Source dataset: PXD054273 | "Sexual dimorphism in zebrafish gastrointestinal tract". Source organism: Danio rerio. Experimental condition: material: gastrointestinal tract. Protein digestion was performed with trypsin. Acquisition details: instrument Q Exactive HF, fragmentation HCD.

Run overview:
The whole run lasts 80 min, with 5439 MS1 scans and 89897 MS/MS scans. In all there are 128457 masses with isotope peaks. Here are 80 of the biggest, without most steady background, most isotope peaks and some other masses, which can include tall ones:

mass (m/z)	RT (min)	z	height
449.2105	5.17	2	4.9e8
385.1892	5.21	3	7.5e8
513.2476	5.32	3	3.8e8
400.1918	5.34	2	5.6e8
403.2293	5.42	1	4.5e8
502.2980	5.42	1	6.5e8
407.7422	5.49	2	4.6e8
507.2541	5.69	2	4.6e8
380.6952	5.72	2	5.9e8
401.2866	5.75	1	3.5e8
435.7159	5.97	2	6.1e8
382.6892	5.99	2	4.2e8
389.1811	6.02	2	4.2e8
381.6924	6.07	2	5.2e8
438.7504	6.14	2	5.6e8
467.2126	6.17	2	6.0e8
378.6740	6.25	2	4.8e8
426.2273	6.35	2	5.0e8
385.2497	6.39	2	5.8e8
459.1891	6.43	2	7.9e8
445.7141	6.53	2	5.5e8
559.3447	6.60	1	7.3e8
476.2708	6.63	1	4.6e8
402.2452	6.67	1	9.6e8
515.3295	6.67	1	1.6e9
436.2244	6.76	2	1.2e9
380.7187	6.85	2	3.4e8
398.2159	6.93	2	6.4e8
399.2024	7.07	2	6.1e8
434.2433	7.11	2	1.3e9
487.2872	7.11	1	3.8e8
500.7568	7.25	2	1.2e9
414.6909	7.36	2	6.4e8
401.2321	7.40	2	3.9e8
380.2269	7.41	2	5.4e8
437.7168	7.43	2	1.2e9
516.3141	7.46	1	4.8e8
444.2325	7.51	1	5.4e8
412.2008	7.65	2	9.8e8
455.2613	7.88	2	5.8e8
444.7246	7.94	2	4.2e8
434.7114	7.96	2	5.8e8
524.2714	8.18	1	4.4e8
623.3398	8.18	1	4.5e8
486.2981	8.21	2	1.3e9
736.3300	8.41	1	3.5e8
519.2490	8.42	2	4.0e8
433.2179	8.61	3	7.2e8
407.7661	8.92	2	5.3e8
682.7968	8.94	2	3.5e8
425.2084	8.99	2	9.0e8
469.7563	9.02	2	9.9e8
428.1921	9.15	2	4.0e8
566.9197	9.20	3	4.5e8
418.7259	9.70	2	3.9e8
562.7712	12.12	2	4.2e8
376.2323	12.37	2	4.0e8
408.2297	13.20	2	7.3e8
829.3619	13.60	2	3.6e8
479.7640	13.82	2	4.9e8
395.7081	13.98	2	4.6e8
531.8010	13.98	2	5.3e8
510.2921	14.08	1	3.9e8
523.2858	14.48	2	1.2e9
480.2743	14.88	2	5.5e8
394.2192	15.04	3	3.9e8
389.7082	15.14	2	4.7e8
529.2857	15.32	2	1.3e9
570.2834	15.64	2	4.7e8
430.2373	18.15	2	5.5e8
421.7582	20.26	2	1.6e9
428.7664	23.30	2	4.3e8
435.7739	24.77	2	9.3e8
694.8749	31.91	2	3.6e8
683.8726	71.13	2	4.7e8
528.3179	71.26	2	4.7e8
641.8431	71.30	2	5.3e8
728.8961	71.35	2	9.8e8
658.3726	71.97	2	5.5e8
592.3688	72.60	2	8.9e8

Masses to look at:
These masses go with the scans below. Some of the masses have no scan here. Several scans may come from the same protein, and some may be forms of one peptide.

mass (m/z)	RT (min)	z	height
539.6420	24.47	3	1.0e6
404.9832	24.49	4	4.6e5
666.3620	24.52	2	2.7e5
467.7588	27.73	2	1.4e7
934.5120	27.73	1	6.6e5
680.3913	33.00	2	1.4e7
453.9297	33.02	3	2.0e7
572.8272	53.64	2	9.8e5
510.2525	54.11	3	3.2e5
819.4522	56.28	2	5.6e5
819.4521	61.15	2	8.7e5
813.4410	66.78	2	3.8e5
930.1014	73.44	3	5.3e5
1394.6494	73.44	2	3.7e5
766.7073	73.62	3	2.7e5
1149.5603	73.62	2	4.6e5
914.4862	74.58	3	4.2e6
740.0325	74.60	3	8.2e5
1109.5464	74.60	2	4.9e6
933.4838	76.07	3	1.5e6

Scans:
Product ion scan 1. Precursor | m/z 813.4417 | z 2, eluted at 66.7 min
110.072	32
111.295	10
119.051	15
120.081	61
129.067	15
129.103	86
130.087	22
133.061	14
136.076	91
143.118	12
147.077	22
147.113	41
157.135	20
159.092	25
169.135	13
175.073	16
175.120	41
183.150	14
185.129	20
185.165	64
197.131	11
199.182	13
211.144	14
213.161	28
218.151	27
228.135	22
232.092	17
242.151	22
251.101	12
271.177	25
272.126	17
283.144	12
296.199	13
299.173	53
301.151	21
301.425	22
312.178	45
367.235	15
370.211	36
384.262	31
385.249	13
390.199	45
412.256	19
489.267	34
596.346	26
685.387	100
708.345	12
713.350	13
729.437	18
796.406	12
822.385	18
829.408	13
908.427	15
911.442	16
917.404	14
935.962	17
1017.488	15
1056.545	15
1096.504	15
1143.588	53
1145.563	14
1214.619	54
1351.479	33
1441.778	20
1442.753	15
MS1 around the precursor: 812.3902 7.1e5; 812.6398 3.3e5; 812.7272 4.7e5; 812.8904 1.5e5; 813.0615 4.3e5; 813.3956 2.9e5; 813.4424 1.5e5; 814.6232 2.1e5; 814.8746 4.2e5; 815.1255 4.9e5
Shortlist: no confident match

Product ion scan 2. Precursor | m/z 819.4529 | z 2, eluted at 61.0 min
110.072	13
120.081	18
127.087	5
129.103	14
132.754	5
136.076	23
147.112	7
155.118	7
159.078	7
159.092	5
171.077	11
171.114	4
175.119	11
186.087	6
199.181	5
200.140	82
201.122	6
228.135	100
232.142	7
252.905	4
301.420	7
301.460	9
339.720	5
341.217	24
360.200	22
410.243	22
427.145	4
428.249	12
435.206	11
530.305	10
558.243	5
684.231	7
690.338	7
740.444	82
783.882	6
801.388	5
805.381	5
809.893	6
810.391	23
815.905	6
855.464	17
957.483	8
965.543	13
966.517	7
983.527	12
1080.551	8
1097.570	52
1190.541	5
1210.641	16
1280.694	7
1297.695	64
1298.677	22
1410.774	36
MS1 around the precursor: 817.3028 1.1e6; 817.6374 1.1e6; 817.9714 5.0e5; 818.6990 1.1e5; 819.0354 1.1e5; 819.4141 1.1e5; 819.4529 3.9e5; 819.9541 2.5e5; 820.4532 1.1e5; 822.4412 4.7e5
Shortlist: {"(+57.02)-AVISINQDPLGIQGR": "70%"}
Fragment ions: y1 at 175.119, y2 at 232.142, y3 at 360.200, y5 at 530.305, y7 at 740.444, y8 at 855.464, y9 at 983.527, y10 at 1097.570, y11 at 1210.641, y12 at 1297.695, y13 at 1410.774, b2 at 228.135, b3 at 341.217, b4 at 428.249, y9-NH3 at 966.517, y10-NH3 at 1080.551, b4-H2O at 410.243, a2 at 200.140, LG internal at 171.114, QG internal at 186.087, IS internal at 201.122

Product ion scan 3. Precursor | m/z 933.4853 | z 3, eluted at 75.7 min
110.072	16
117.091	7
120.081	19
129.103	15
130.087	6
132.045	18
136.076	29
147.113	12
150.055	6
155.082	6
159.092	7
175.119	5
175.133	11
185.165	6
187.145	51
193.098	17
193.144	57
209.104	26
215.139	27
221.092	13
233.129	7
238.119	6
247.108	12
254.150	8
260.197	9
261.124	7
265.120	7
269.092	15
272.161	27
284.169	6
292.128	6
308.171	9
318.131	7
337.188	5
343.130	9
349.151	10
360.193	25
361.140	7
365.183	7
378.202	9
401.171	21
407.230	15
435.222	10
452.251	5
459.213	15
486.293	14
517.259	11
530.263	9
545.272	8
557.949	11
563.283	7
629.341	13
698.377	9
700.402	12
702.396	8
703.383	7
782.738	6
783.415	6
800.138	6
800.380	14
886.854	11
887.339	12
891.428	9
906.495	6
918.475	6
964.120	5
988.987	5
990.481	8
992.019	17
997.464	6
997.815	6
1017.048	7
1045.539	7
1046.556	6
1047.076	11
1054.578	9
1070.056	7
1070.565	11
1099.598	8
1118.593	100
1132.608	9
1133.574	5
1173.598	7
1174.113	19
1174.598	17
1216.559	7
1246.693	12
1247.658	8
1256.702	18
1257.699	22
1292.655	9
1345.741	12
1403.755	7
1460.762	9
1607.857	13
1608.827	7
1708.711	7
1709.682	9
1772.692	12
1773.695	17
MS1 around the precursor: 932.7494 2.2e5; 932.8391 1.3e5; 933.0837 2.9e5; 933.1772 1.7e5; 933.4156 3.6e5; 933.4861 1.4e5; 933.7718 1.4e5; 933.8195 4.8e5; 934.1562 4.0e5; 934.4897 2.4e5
Shortlist: {"TLGYQPGVFEVFDVFSEQRLPELK": "99%"}
Fragment ions: y1 at 147.113, y2 at 260.197, y4 at 486.293, y9 at 1099.598, y10 at 1246.693, y11 at 1345.741, y12 at 1460.762, y13 at 1607.857, y15^2+ at 918.475, y16^2+ at 992.019, y18^2+ at 1070.056, y19^2+ at 1118.593, y22^2+ at 1292.655, b2 at 215.139, b3 at 272.161, b4 at 435.222, b5 at 563.283, y1-H2O at 129.103, y1-NH3 at 130.087, y20-NH3^2+ at 1174.113, b3-H2O at 254.150, b5-H2O at 545.272, b11-H2O at 1173.598, b11-NH3 at 1174.598, a2 at 187.145, a4 at 407.230, GYQ internal at 349.151, PGVFE internal at 530.263, imm F at 120.081, imm Y at 136.076, y18^2+ M+1 at 1070.565

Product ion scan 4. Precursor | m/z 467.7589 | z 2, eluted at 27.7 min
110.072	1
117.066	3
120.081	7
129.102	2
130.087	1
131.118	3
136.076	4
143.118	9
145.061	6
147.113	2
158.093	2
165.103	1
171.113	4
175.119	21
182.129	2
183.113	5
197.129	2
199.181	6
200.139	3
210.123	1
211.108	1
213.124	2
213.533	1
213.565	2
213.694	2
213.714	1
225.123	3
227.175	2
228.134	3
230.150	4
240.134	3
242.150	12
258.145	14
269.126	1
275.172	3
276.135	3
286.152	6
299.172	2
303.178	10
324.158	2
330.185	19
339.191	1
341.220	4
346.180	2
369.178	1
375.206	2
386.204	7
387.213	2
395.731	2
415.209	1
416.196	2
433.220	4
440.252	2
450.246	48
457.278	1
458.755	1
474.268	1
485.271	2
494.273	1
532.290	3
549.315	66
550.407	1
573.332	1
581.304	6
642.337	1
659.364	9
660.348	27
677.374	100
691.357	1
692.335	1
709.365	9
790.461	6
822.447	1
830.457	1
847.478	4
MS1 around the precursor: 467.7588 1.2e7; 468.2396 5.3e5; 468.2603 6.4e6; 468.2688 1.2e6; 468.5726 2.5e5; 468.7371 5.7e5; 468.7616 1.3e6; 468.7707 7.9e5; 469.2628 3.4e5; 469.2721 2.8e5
Shortlist: {"SGIQVFQR": "99%"}
Fragment ions: y1 at 175.119, y2 at 303.178, y3 at 450.246, y4 at 549.315, y5 at 677.374, y5^2+ at 339.191, y6 at 790.461, y6^2+ at 395.731, y7 at 847.478, b2 at 145.061, b3 at 258.145, b4 at 386.204, b5 at 485.271, y1-NH3 at 158.093, y2-NH3 at 286.152, y3-NH3 at 433.220, y4-NH3 at 532.290, y5-NH3 at 660.348, y7-NH3 at 830.457, b3-H2O at 240.134, b4-NH3 at 369.178, a2 at 117.066, a3 at 230.150, a5 at 457.278, precursor-H2O^2+ at 458.755, GI-CO internal at 143.118, GI internal at 171.113, QV-CO internal at 200.139, QV internal at 228.134, IQ internal at 242.150, FQ internal at 276.135, GIQ internal at 299.172, IQV internal at 341.220, QVF internal at 375.206, imm F at 120.081

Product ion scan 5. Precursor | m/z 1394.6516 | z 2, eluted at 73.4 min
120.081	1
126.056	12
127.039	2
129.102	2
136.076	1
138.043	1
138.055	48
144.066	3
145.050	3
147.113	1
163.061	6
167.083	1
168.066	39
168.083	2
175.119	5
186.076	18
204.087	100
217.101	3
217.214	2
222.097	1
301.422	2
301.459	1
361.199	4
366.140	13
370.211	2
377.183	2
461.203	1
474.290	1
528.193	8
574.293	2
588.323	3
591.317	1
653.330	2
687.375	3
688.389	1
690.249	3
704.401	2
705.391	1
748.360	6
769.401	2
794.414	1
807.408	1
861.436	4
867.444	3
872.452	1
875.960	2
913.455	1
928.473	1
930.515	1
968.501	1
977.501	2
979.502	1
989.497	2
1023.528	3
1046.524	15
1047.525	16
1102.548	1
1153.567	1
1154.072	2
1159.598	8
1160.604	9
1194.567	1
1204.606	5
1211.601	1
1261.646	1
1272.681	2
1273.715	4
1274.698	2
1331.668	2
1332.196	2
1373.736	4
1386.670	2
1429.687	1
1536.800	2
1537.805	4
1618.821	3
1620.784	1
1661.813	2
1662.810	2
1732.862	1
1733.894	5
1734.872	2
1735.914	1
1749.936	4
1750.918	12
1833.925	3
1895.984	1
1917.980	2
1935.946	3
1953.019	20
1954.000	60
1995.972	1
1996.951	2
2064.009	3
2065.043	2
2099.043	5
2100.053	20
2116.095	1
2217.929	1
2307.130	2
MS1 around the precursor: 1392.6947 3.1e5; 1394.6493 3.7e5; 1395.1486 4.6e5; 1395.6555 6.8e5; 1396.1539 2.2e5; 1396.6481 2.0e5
Shortlist: {"VN(+1038.38)YTLLGQIC(+57.02)NLWR": "90%"}
Fragment ions: y1 at 175.119, y2 at 361.199, y3 at 474.290, y4 at 588.323, y5 at 748.360, y6 at 861.436, y7 at 989.497, y8 at 1046.524, y9 at 1159.598, y10 at 1272.681, y11 at 1373.736, y11^2+ at 687.375, y12 at 1536.800, b3 at 377.183, b5 at 591.317, b6 at 704.401, b4-NH3 at 461.203, b5-NH3 at 574.293, b8-NH3 at 872.452, HexNAc fragment oxonium at 138.055, HexNAc fragment oxonium at 144.066, HexNAc-2H2O oxonium at 168.066, HexNAc-H2O oxonium at 186.076, HexNAc oxonium at 204.087, HexHexNAc oxonium at 366.140, Hex2HexNAc oxonium at 528.193, Y0 at 1749.936, Y1 at 1953.019, Y1+Fuc at 2099.043, imm Y at 136.076, y8 M+1 at 1047.525, y9 M+1 at 1160.604

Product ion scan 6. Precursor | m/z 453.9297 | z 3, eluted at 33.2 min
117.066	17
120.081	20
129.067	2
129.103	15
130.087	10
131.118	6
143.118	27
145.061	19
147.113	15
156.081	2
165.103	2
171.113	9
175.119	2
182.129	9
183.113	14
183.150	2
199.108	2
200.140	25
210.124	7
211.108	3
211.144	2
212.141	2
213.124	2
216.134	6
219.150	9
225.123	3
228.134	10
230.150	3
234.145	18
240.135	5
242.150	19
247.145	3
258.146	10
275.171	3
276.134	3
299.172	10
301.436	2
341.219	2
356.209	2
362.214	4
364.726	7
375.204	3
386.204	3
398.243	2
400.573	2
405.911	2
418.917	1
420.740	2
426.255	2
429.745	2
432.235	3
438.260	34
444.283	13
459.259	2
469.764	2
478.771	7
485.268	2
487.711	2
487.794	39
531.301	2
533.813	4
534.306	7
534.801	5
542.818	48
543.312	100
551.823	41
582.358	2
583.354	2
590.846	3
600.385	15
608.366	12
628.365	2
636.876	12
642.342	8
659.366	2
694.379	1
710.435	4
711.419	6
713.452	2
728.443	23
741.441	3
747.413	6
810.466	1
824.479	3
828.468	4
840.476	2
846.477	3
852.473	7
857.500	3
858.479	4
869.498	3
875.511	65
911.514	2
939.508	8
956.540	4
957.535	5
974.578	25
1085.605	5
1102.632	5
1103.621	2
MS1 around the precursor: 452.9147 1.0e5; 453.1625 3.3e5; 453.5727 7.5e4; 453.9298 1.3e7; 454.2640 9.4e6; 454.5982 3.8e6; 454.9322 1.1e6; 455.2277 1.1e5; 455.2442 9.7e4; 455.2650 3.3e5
Relative to scan 4, the neutral mass is about 425.26 Da heavier. Recurring here: that scan's b2, b3, b4 and b5. Moved by the same mass: that scan's y1 to 600.385 (y5 here), y2 to 728.443 (y6 here), y3 to 875.511 (y7 here), y4 to 974.578 (y8 here), y5 to 1102.632 (y9 here).
Shortlist: {"SGIQVFQRPLSK": "99%"}
Fragment ions: y1 at 147.113, y2 at 234.145, y4 at 444.283, y5 at 600.385, y6 at 728.443, y6^2+ at 364.726, y7 at 875.511, y7^2+ at 438.260, y8 at 974.578, y8^2+ at 487.794, y9 at 1102.632, y9^2+ at 551.823, y10^2+ at 608.366, y10^3+ at 405.911, y11^2+ at 636.876, b2 at 145.061, b3 at 258.146, b4 at 386.204, b5 at 485.268, y1-H2O at 129.103, y1-NH3 at 130.087, y2-H2O at 216.134, y5-NH3 at 583.354, y6-H2O at 710.435, y6-NH3 at 711.419, y6-NH3^2+ at 356.209, y7-H2O at 857.500, y7-NH3 at 858.479, y7-NH3^2+ at 429.745, y9-NH3 at 1085.605, y9-H2O^2+ at 542.818, y9-NH3^2+ at 543.312, y11-NH3^2+ at 628.365, b3-H2O at 240.135, a2 at 117.066, a3 at 230.150, GI-CO internal at 143.118, GI internal at 171.113, PL-CO internal at 183.150, QV-CO internal at 200.140, PL internal at 211.144, VF-CO internal at 219.150, QV internal at 228.134, IQ internal at 242.150, VF internal at 247.145, FQ internal at 276.134, GIQ internal at 299.172, IQV internal at 341.219, QVF internal at 375.204, GIQV internal at 398.243, FQR internal at 432.235, VFQR internal at 531.301, imm F at 120.081

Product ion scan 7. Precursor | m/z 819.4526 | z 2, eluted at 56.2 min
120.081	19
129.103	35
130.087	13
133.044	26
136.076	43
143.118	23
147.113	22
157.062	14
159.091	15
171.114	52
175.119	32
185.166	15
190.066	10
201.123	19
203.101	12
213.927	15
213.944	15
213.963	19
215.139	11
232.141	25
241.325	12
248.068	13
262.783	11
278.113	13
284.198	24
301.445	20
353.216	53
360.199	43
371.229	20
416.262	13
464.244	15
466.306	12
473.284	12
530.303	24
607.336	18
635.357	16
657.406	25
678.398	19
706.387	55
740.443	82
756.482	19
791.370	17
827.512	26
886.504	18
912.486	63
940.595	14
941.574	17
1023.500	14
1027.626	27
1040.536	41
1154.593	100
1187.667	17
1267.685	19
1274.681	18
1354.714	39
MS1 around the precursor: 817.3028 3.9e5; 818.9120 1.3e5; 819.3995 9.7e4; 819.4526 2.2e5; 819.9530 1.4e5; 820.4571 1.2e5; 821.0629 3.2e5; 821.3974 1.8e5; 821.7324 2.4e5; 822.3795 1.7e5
Shortlist: {"AVISINQD(+57.02)PLGIQGR": "90%"}
Fragment ions: y1 at 175.119, y2 at 232.141, y3 at 360.199, y4 at 473.284, y5 at 530.303, y7 at 740.443, y8 at 912.486, y10 at 1154.593, y11 at 1267.685, y12 at 1354.714, b2 at 171.114, b3 at 284.198, b4 at 371.229, b4-H2O at 353.216, b5-H2O at 466.306, a2 at 143.118, IS internal at 201.123

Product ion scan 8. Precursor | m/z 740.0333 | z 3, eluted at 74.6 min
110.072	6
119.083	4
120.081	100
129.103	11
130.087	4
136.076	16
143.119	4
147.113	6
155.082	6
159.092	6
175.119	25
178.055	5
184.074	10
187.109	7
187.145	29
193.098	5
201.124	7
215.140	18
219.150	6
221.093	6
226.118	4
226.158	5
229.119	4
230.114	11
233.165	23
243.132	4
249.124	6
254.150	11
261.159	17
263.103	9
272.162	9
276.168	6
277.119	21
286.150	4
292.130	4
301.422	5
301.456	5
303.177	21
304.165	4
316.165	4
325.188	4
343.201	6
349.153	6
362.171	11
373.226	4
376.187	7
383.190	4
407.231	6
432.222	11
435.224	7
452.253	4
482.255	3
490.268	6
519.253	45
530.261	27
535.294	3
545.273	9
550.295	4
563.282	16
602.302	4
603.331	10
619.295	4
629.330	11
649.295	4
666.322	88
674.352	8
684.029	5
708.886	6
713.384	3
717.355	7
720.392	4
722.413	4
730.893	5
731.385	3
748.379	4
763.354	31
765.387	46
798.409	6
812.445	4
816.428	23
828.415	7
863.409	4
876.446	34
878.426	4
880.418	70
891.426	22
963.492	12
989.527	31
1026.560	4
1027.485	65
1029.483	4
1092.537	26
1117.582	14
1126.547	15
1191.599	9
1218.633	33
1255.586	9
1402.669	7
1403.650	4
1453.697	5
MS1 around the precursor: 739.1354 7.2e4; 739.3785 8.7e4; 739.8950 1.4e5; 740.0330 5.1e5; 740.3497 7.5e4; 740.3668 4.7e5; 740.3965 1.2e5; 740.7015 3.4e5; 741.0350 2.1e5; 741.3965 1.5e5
Compared with scan 3, this peptide measures about 580.36 Da lighter. The peaks in common include scan 3's b2, b3, b4 and b5. Moved by the same mass: scan 3's y9 to 519.253 (y4 here), y10 to 666.322 (y5 here), y11 to 765.387 (y6 here), y12 to 880.418 (y7 here), y13 to 1027.485 (y8 here).
Shortlist: {"TLGYQPGVFEVFDVFSEQR": "99%"}
Fragment ions: y1 at 175.119, y2 at 303.177, y3 at 432.222, y4 at 519.253, y5 at 666.322, y6 at 765.387, y7 at 880.418, y8 at 1027.485, y9 at 1126.547, y10 at 1255.586, y11 at 1402.669, y14^2+ at 828.415, b2 at 215.140, b3 at 272.162, b4 at 435.224, b5 at 563.282, b7 at 717.355, b8 at 816.428, b9 at 963.492, b10 at 1092.537, b11 at 1191.599, b13 at 1453.697, y2-NH3 at 286.150, y5-NH3 at 649.295, y10-H2O^2+ at 619.295, b3-H2O at 254.150, b5-H2O at 545.273, b8-H2O at 798.409, a2 at 187.145, a4 at 407.231, PG internal at 155.082, GY-CO internal at 193.098, EV-CO internal at 201.124, GY internal at 221.093, QP internal at 226.118, EV internal at 229.119, FE-CO internal at 249.124, FD internal at 263.103, FE internal at 277.119, YQ internal at 292.130, GVF internal at 304.165, GYQ internal at 349.153, VFD internal at 362.171, VFE internal at 376.187, PGVFE internal at 530.261, PGVFEV internal at 629.330, imm F at 120.081, imm Y at 136.076

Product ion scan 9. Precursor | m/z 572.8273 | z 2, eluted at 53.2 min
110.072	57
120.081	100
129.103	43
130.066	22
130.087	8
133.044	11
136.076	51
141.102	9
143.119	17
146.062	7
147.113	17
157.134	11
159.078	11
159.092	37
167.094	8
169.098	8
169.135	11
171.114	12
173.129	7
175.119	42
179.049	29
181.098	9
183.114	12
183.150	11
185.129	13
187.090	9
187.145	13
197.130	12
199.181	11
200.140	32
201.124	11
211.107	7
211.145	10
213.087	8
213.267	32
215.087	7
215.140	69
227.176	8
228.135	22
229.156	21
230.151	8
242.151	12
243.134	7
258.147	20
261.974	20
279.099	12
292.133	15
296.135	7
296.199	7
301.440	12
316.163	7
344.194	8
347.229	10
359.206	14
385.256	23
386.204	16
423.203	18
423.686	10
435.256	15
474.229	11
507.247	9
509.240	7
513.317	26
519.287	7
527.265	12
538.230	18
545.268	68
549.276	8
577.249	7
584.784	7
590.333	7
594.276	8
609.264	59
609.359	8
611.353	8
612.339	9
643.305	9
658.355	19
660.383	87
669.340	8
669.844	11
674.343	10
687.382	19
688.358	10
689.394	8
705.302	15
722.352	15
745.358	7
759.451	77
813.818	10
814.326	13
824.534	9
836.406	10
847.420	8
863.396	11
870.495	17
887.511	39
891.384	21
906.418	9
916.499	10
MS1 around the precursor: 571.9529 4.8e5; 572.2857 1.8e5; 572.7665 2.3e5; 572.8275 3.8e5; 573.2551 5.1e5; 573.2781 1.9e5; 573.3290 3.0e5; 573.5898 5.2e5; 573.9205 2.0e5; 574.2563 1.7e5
Relative to scan 4, the neutral mass is about 210.14 Da heavier. Shared peaks include scan 4's b3 and b4. Shifted by that mass: that scan's y1 to 385.256 (y3 here), y2 to 513.317 (y4 here), y3 to 660.383 (y5 here), y4 to 759.451 (y6 here), y5 to 887.511 (y7 here).
Shortlist: {"SGIQVFQRPL": "99%"}
Fragment ions: y2 at 229.156, y3 at 385.256, y4 at 513.317, y5 at 660.383, y6 at 759.451, y7 at 887.511, b3 at 258.147, b4 at 386.204, b8 at 916.499, y2-H2O at 211.145, y7-NH3 at 870.495, a3 at 230.151, imm F at 120.081

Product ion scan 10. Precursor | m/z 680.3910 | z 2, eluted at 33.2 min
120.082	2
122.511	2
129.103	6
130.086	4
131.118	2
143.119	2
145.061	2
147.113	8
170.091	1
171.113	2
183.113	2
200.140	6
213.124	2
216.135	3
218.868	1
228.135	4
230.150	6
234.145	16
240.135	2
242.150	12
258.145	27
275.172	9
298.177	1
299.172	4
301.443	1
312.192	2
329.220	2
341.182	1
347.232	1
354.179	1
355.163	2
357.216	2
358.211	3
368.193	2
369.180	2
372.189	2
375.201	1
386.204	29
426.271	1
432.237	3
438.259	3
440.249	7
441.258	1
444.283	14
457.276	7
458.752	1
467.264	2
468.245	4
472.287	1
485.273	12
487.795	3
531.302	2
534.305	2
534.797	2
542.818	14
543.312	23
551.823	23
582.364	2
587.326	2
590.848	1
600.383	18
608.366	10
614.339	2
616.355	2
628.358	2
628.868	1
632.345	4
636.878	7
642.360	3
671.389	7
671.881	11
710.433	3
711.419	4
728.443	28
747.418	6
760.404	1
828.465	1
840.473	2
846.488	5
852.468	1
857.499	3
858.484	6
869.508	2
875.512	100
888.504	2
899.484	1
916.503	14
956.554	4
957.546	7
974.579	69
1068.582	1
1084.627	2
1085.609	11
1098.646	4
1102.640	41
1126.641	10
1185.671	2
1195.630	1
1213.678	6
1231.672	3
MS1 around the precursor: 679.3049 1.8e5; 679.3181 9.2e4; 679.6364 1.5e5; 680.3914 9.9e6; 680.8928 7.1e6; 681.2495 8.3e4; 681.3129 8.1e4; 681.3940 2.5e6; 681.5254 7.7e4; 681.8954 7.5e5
Same neutral mass as scan 6, in a different charge state and at about the same time. The peaks in common include scan 6's y7, y7^2+, y8, y8^2+, y9, y9^2+, y10^2+ and y11^2+.
Shortlist: {"SGIQVFQRPLSK": "99%"}
Fragment ions: y1 at 147.113, y2 at 234.145, y3 at 347.232, y4 at 444.283, y5 at 600.383, y6 at 728.443, y7 at 875.512, y7^2+ at 438.259, y8 at 974.579, y8^2+ at 487.795, y9 at 1102.640, y9^2+ at 551.823, y10^2+ at 608.366, y11^2+ at 636.878, b2 at 145.061, b3 at 258.145, b4 at 386.204, b5 at 485.273, b6 at 632.345, b7 at 760.404, b8 at 916.503, b8^2+ at 458.752, b10 at 1126.641, b11 at 1213.678, y1-H2O at 129.103, y1-NH3 at 130.086, y2-H2O at 216.135, y3-H2O at 329.220, y4-H2O at 426.271, y6-H2O at 710.433, y6-NH3 at 711.419, y7-H2O at 857.499, y7-NH3 at 858.484, y8-NH3 at 957.546, y9-H2O at 1084.627, y9-NH3 at 1085.609, y9-H2O^2+ at 542.818, y9-NH3^2+ at 543.312, y11-NH3^2+ at 628.358, b3-H2O at 240.135, b4-H2O at 368.193, b4-NH3 at 369.180, b5-H2O at 467.264, b5-NH3 at 468.245, b8-NH3 at 899.484, a3 at 230.150, a4 at 358.211, a5 at 457.276, a8 at 888.504, a10 at 1098.646, a11 at 1185.671, precursor-H2O^2+ at 671.389, precursor-NH3^2+ at 671.881, GI-CO internal at 143.119, GI internal at 171.113, QV-CO internal at 200.140, QV internal at 228.135, IQ internal at 242.150, PLS internal at 298.177, GIQ internal at 299.172, QVF internal at 375.201, FQR internal at 432.237, VFQR internal at 531.302, imm F at 120.082

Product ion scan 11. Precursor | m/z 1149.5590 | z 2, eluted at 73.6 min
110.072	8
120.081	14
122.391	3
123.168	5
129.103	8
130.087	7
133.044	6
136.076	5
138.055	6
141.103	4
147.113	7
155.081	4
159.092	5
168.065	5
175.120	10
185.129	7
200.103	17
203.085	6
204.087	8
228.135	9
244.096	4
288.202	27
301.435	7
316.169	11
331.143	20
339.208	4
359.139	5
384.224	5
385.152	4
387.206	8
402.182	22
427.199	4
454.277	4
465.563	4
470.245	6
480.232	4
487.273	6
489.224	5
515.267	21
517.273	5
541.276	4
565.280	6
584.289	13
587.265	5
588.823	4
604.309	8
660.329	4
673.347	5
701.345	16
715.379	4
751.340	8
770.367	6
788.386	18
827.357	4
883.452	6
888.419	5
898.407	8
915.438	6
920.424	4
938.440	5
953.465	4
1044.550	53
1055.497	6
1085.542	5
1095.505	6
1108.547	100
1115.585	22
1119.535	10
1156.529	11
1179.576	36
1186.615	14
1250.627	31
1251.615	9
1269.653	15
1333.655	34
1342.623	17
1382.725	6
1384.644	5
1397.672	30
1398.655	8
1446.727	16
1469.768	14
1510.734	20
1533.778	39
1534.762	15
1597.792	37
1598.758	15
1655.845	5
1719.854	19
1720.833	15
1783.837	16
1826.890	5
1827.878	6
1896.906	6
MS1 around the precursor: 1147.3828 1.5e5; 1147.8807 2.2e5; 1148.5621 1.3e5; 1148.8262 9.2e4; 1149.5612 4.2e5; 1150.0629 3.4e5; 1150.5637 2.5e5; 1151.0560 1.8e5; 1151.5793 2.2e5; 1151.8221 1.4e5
Shortlist: {"AQMALWSIM(+15.99)AAPLFM(+15.99)SNDLR": "99%"}
Fragment ions: y1 at 175.120, y2 at 288.202, y4 at 517.273, y5 at 604.309, y6 at 751.340, y7 at 898.407, y9 at 1108.547, y10 at 1179.576, y11 at 1250.627, y12 at 1397.672, y13 at 1510.734, y14 at 1597.792, y15 at 1783.837, y16 at 1896.906, b2 at 200.103, b3 at 331.143, b4 at 402.182, b5 at 515.267, b6 at 701.345, b7 at 788.386, b10 at 1119.535, y9-CH4SO at 1044.550, y10-CH4SO at 1115.585, y11-CH4SO at 1186.615, y12-CH4SO at 1333.655, y14-CH4SO at 1533.778, y15-CH4SO at 1719.854, b4-NH3 at 385.152, b7-H2O at 770.367, b8-H2O at 883.452, a5 at 487.273, a6 at 673.347, AL internal at 185.129, MA internal at 203.085, MAL internal at 316.169, LWS internal at 387.206, imm F at 120.081, imm W at 159.092

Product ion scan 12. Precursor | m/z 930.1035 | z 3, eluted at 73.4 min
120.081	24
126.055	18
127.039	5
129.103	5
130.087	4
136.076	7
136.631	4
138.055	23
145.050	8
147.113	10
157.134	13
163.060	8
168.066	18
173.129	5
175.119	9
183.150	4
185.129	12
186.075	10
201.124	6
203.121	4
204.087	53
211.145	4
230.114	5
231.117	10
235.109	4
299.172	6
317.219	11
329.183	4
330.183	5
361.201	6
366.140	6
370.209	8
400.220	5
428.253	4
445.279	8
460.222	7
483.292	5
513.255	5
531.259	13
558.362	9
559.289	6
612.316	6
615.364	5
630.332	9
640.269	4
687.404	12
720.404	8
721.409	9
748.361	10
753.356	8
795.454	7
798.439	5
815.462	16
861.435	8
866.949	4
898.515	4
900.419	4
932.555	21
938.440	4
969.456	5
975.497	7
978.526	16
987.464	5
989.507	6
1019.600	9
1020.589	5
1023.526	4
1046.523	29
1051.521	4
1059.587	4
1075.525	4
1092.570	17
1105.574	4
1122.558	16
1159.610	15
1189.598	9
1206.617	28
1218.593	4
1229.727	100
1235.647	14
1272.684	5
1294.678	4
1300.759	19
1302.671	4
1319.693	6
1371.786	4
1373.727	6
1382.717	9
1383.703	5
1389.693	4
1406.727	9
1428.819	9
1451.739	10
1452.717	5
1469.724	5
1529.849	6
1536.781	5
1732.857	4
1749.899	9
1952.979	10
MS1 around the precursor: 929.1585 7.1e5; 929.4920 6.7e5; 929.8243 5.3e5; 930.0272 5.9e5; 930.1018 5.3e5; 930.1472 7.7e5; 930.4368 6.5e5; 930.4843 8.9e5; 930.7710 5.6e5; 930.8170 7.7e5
Shortlist: {"VNYTLLGQIC(+57.02)NLWR plus an N-glycan near 1038 Da; its composition is open": "90%"}
Fragment ions: y1 at 175.119, y2 at 361.201, y5 at 748.361, y6 at 861.435, y7 at 989.507, y8 at 1046.523, y9 at 1159.610, y10 at 1272.684, y11 at 1373.727, y12 at 1536.781, b12 at 1389.693, b4-H2O at 460.222, HexNAc fragment oxonium at 138.055, HexNAc-2H2O oxonium at 168.066, HexNAc-H2O oxonium at 186.075, HexNAc oxonium at 204.087, HexHexNAc oxonium at 366.140, Y0 at 1749.899, Y1 at 1952.979, LGQ internal at 299.172, imm Y at 136.076

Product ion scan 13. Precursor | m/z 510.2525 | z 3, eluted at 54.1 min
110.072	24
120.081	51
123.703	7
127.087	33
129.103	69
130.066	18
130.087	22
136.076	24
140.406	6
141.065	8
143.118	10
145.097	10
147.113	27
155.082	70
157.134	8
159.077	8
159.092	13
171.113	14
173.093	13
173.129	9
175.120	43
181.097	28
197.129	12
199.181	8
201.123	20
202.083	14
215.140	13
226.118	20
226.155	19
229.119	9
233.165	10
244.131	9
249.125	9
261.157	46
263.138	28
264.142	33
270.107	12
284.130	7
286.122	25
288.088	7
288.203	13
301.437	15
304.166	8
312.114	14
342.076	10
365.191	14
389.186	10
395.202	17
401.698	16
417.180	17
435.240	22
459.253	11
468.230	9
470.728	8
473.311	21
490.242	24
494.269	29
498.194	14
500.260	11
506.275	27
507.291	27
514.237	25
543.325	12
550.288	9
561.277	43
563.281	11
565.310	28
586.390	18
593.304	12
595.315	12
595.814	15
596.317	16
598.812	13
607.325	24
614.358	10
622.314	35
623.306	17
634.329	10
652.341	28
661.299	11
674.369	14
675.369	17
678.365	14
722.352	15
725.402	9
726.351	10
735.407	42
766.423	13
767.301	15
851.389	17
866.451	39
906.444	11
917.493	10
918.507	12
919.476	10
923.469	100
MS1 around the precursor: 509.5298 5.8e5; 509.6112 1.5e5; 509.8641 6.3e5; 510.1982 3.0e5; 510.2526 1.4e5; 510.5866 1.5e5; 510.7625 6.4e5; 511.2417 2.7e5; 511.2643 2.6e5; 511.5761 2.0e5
Shortlist: {"NLHDLEEATAM(+15.99)IR": "90%"}
Fragment ions: y1 at 175.120, y2 at 288.203, y3 at 435.240, y4 at 506.275, y5 at 607.325, y5^2+ at 304.166, y6 at 678.365, b3 at 365.191, b5 at 593.304, b6 at 722.352, b7 at 851.389, y5-CH4SO at 543.325, y7-H2O^2+ at 395.202, a5 at 565.310, imm H at 110.072

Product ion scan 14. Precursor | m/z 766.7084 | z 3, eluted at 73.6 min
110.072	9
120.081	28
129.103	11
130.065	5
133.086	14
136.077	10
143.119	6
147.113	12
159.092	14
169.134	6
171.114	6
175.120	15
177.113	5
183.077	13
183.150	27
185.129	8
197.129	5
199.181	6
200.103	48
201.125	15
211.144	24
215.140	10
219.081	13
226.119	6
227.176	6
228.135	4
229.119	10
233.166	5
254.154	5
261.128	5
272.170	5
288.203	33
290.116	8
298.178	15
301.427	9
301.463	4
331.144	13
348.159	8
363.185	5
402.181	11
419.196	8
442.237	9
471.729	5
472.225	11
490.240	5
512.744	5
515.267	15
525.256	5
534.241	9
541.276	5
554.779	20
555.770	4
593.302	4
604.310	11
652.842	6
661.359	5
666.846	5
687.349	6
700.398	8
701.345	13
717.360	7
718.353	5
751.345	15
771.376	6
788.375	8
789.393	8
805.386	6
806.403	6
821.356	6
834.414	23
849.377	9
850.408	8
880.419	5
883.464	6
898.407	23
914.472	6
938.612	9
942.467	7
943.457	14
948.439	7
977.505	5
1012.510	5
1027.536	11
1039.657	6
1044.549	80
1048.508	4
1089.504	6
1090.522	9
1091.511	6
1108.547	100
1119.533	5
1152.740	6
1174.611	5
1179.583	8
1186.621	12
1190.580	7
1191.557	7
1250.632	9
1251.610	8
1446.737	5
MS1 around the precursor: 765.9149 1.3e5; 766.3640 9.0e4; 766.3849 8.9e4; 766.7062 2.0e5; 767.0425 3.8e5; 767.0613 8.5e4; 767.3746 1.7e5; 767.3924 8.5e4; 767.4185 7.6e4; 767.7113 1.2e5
Same neutral mass as scan 11, at another charge and at about the same time. The peaks in common include scan 11's y1, y2, y5, y6, y7, y9, y10 and y11.
Shortlist: {"AQMALWSIM(+15.99)AAPLFM(+15.99)SNDLR": "99%"}
Fragment ions: y1 at 175.120, y2 at 288.203, y5 at 604.310, y6 at 751.345, y7 at 898.407, y9 at 1108.547, y9^2+ at 554.779, y10 at 1179.583, y11 at 1250.632, b2 at 200.103, b3 at 331.144, b4 at 402.181, b5 at 515.267, b6 at 701.345, b7 at 788.375, b9 at 1048.508, b10 at 1119.533, b11 at 1190.580, y7-CH4SO at 834.414, y9-CH4SO at 1044.549, y9-H2O at 1090.522, y9-NH3 at 1091.511, y11-CH4SO at 1186.621, y13-CH4SO at 1446.737, b2-NH3 at 183.077, b8-H2O at 883.464, M(+15.99)AA internal at 290.116, SIM(+15.99) internal at 348.159, SIM(+15.99)A internal at 419.196, WSIM(+15.99) internal at 534.241, imm F at 120.081, imm W at 159.092

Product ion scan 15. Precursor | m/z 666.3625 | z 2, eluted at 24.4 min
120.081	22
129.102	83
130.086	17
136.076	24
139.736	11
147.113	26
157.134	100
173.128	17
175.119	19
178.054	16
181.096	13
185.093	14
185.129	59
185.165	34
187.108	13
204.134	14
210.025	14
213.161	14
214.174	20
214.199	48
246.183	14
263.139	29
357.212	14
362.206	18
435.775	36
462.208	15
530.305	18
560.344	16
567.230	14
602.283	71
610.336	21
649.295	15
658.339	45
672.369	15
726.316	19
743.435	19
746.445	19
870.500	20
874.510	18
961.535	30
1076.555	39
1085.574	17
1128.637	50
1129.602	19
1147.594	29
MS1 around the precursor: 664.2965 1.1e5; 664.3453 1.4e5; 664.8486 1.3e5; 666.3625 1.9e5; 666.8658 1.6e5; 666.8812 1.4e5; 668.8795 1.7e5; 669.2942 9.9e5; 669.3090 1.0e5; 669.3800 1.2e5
Shortlist: {"AIADSGASVVVTGGK": "99%"}
Fragment ions: y1 at 147.113, y2 at 204.134, y4 at 362.206, y6 at 560.344, y8 at 746.445, y10 at 874.510, y11 at 961.535, y12 at 1076.555, y13 at 1147.594, b2 at 185.129, y1-H2O at 129.102, y1-NH3 at 130.086, y2-NH3 at 187.108, y13-H2O at 1129.602, a2 at 157.134, ASVV internal at 357.212

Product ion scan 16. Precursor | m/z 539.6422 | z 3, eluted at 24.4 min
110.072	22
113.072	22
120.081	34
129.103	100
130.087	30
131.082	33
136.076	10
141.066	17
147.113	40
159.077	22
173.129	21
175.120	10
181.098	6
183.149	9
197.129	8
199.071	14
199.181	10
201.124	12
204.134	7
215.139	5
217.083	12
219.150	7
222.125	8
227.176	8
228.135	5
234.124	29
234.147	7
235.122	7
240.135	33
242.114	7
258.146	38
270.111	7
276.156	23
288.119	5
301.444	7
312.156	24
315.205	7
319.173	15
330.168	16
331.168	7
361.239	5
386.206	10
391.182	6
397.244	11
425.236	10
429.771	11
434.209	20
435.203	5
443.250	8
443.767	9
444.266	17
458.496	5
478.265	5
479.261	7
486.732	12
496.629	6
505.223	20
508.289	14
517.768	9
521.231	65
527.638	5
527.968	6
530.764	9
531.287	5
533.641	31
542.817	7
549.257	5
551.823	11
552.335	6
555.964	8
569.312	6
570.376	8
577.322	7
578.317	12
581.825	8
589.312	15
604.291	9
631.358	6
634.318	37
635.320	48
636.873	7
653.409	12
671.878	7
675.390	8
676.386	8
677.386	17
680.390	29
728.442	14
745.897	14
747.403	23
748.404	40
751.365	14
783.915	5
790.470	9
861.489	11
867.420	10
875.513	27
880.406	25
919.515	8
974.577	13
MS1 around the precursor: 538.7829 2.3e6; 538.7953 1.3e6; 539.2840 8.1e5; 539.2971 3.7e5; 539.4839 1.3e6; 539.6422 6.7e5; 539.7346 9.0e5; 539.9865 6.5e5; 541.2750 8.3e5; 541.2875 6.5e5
Compared with scan 10, the neutral mass is about 257.14 Da heavier. The peaks in common include scan 10's y1, y2, y6, y7, y8, y9^2+ and y11^2+.
Shortlist: {"EKSGIQVFQRPLSK": "99%"}
Fragment ions: y1 at 147.113, y2 at 234.147, y6 at 728.442, y7 at 875.513, y8 at 974.577, y9^2+ at 551.823, y11^2+ at 636.873, y12^2+ at 680.390, y13^3+ at 496.629, b2 at 258.146, y1-H2O at 129.103, y1-NH3 at 130.087, y9-H2O^2+ at 542.817, y12-NH3^2+ at 671.878, b2-H2O at 240.135, b10-H2O^2+ at 578.317, precursor-H2O^3+ at 533.641, SGIQ internal at 386.206, imm F at 120.081

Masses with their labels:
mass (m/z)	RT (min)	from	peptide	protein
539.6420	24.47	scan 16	EKSGIQVFQRPLSK	naga
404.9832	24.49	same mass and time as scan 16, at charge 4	EKSGIQVFQRPLSK	naga
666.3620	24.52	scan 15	AIADSGASVVVTGGK	cct8
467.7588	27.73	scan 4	SGIQVFQR	naga
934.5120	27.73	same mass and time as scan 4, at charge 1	SGIQVFQR	naga
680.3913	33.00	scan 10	SGIQVFQRPLSK	naga
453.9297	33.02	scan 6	SGIQVFQRPLSK	naga
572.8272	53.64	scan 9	SGIQVFQRPL	naga
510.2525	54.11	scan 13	NLHDLEEATAM(+15.99)IR	cct8
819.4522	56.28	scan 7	AVISINQD(+57.02)PLGIQGR	naga
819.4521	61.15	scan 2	(+57.02)-AVISINQDPLGIQGR (uncertain)	naga, if the peptide is right
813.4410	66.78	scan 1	unknown	-
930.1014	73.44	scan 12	VNYTLLGQIC(+57.02)NLWR, glycosylated (about 1038 Da of glycan, composition uncertain)	naga
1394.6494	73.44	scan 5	VN(+1038.38)YTLLGQIC(+57.02)NLWR	naga
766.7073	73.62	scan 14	AQMALWSIM(+15.99)AAPLFM(+15.99)SNDLR	naga
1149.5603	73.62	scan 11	AQMALWSIM(+15.99)AAPLFM(+15.99)SNDLR	naga
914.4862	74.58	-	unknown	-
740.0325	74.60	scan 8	TLGYQPGVFEVFDVFSEQR	naga
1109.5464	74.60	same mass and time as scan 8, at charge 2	TLGYQPGVFEVFDVFSEQR	naga
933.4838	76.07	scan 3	TLGYQPGVFEVFDVFSEQRLPELK	naga

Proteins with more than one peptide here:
- Scans 3, 4, 5, 6, 7, 8, 9, 10, 11, 12, 14 and 16: 9 peptides of Alpha-galactosidase (naga, A0A0R4IJL2). These scans cover residues 201-214, 269-288, 302-316, 321-334 and 358-381 of its 437 residues. Scan 2 may belong here too.
- Scans 13 and 15: 2 peptides of T-complex protein 1 subunit theta isoform X1 (cct8, A0ACD6B7F7). These scans cover residues 153-165 and 282-296 of its 558 residues.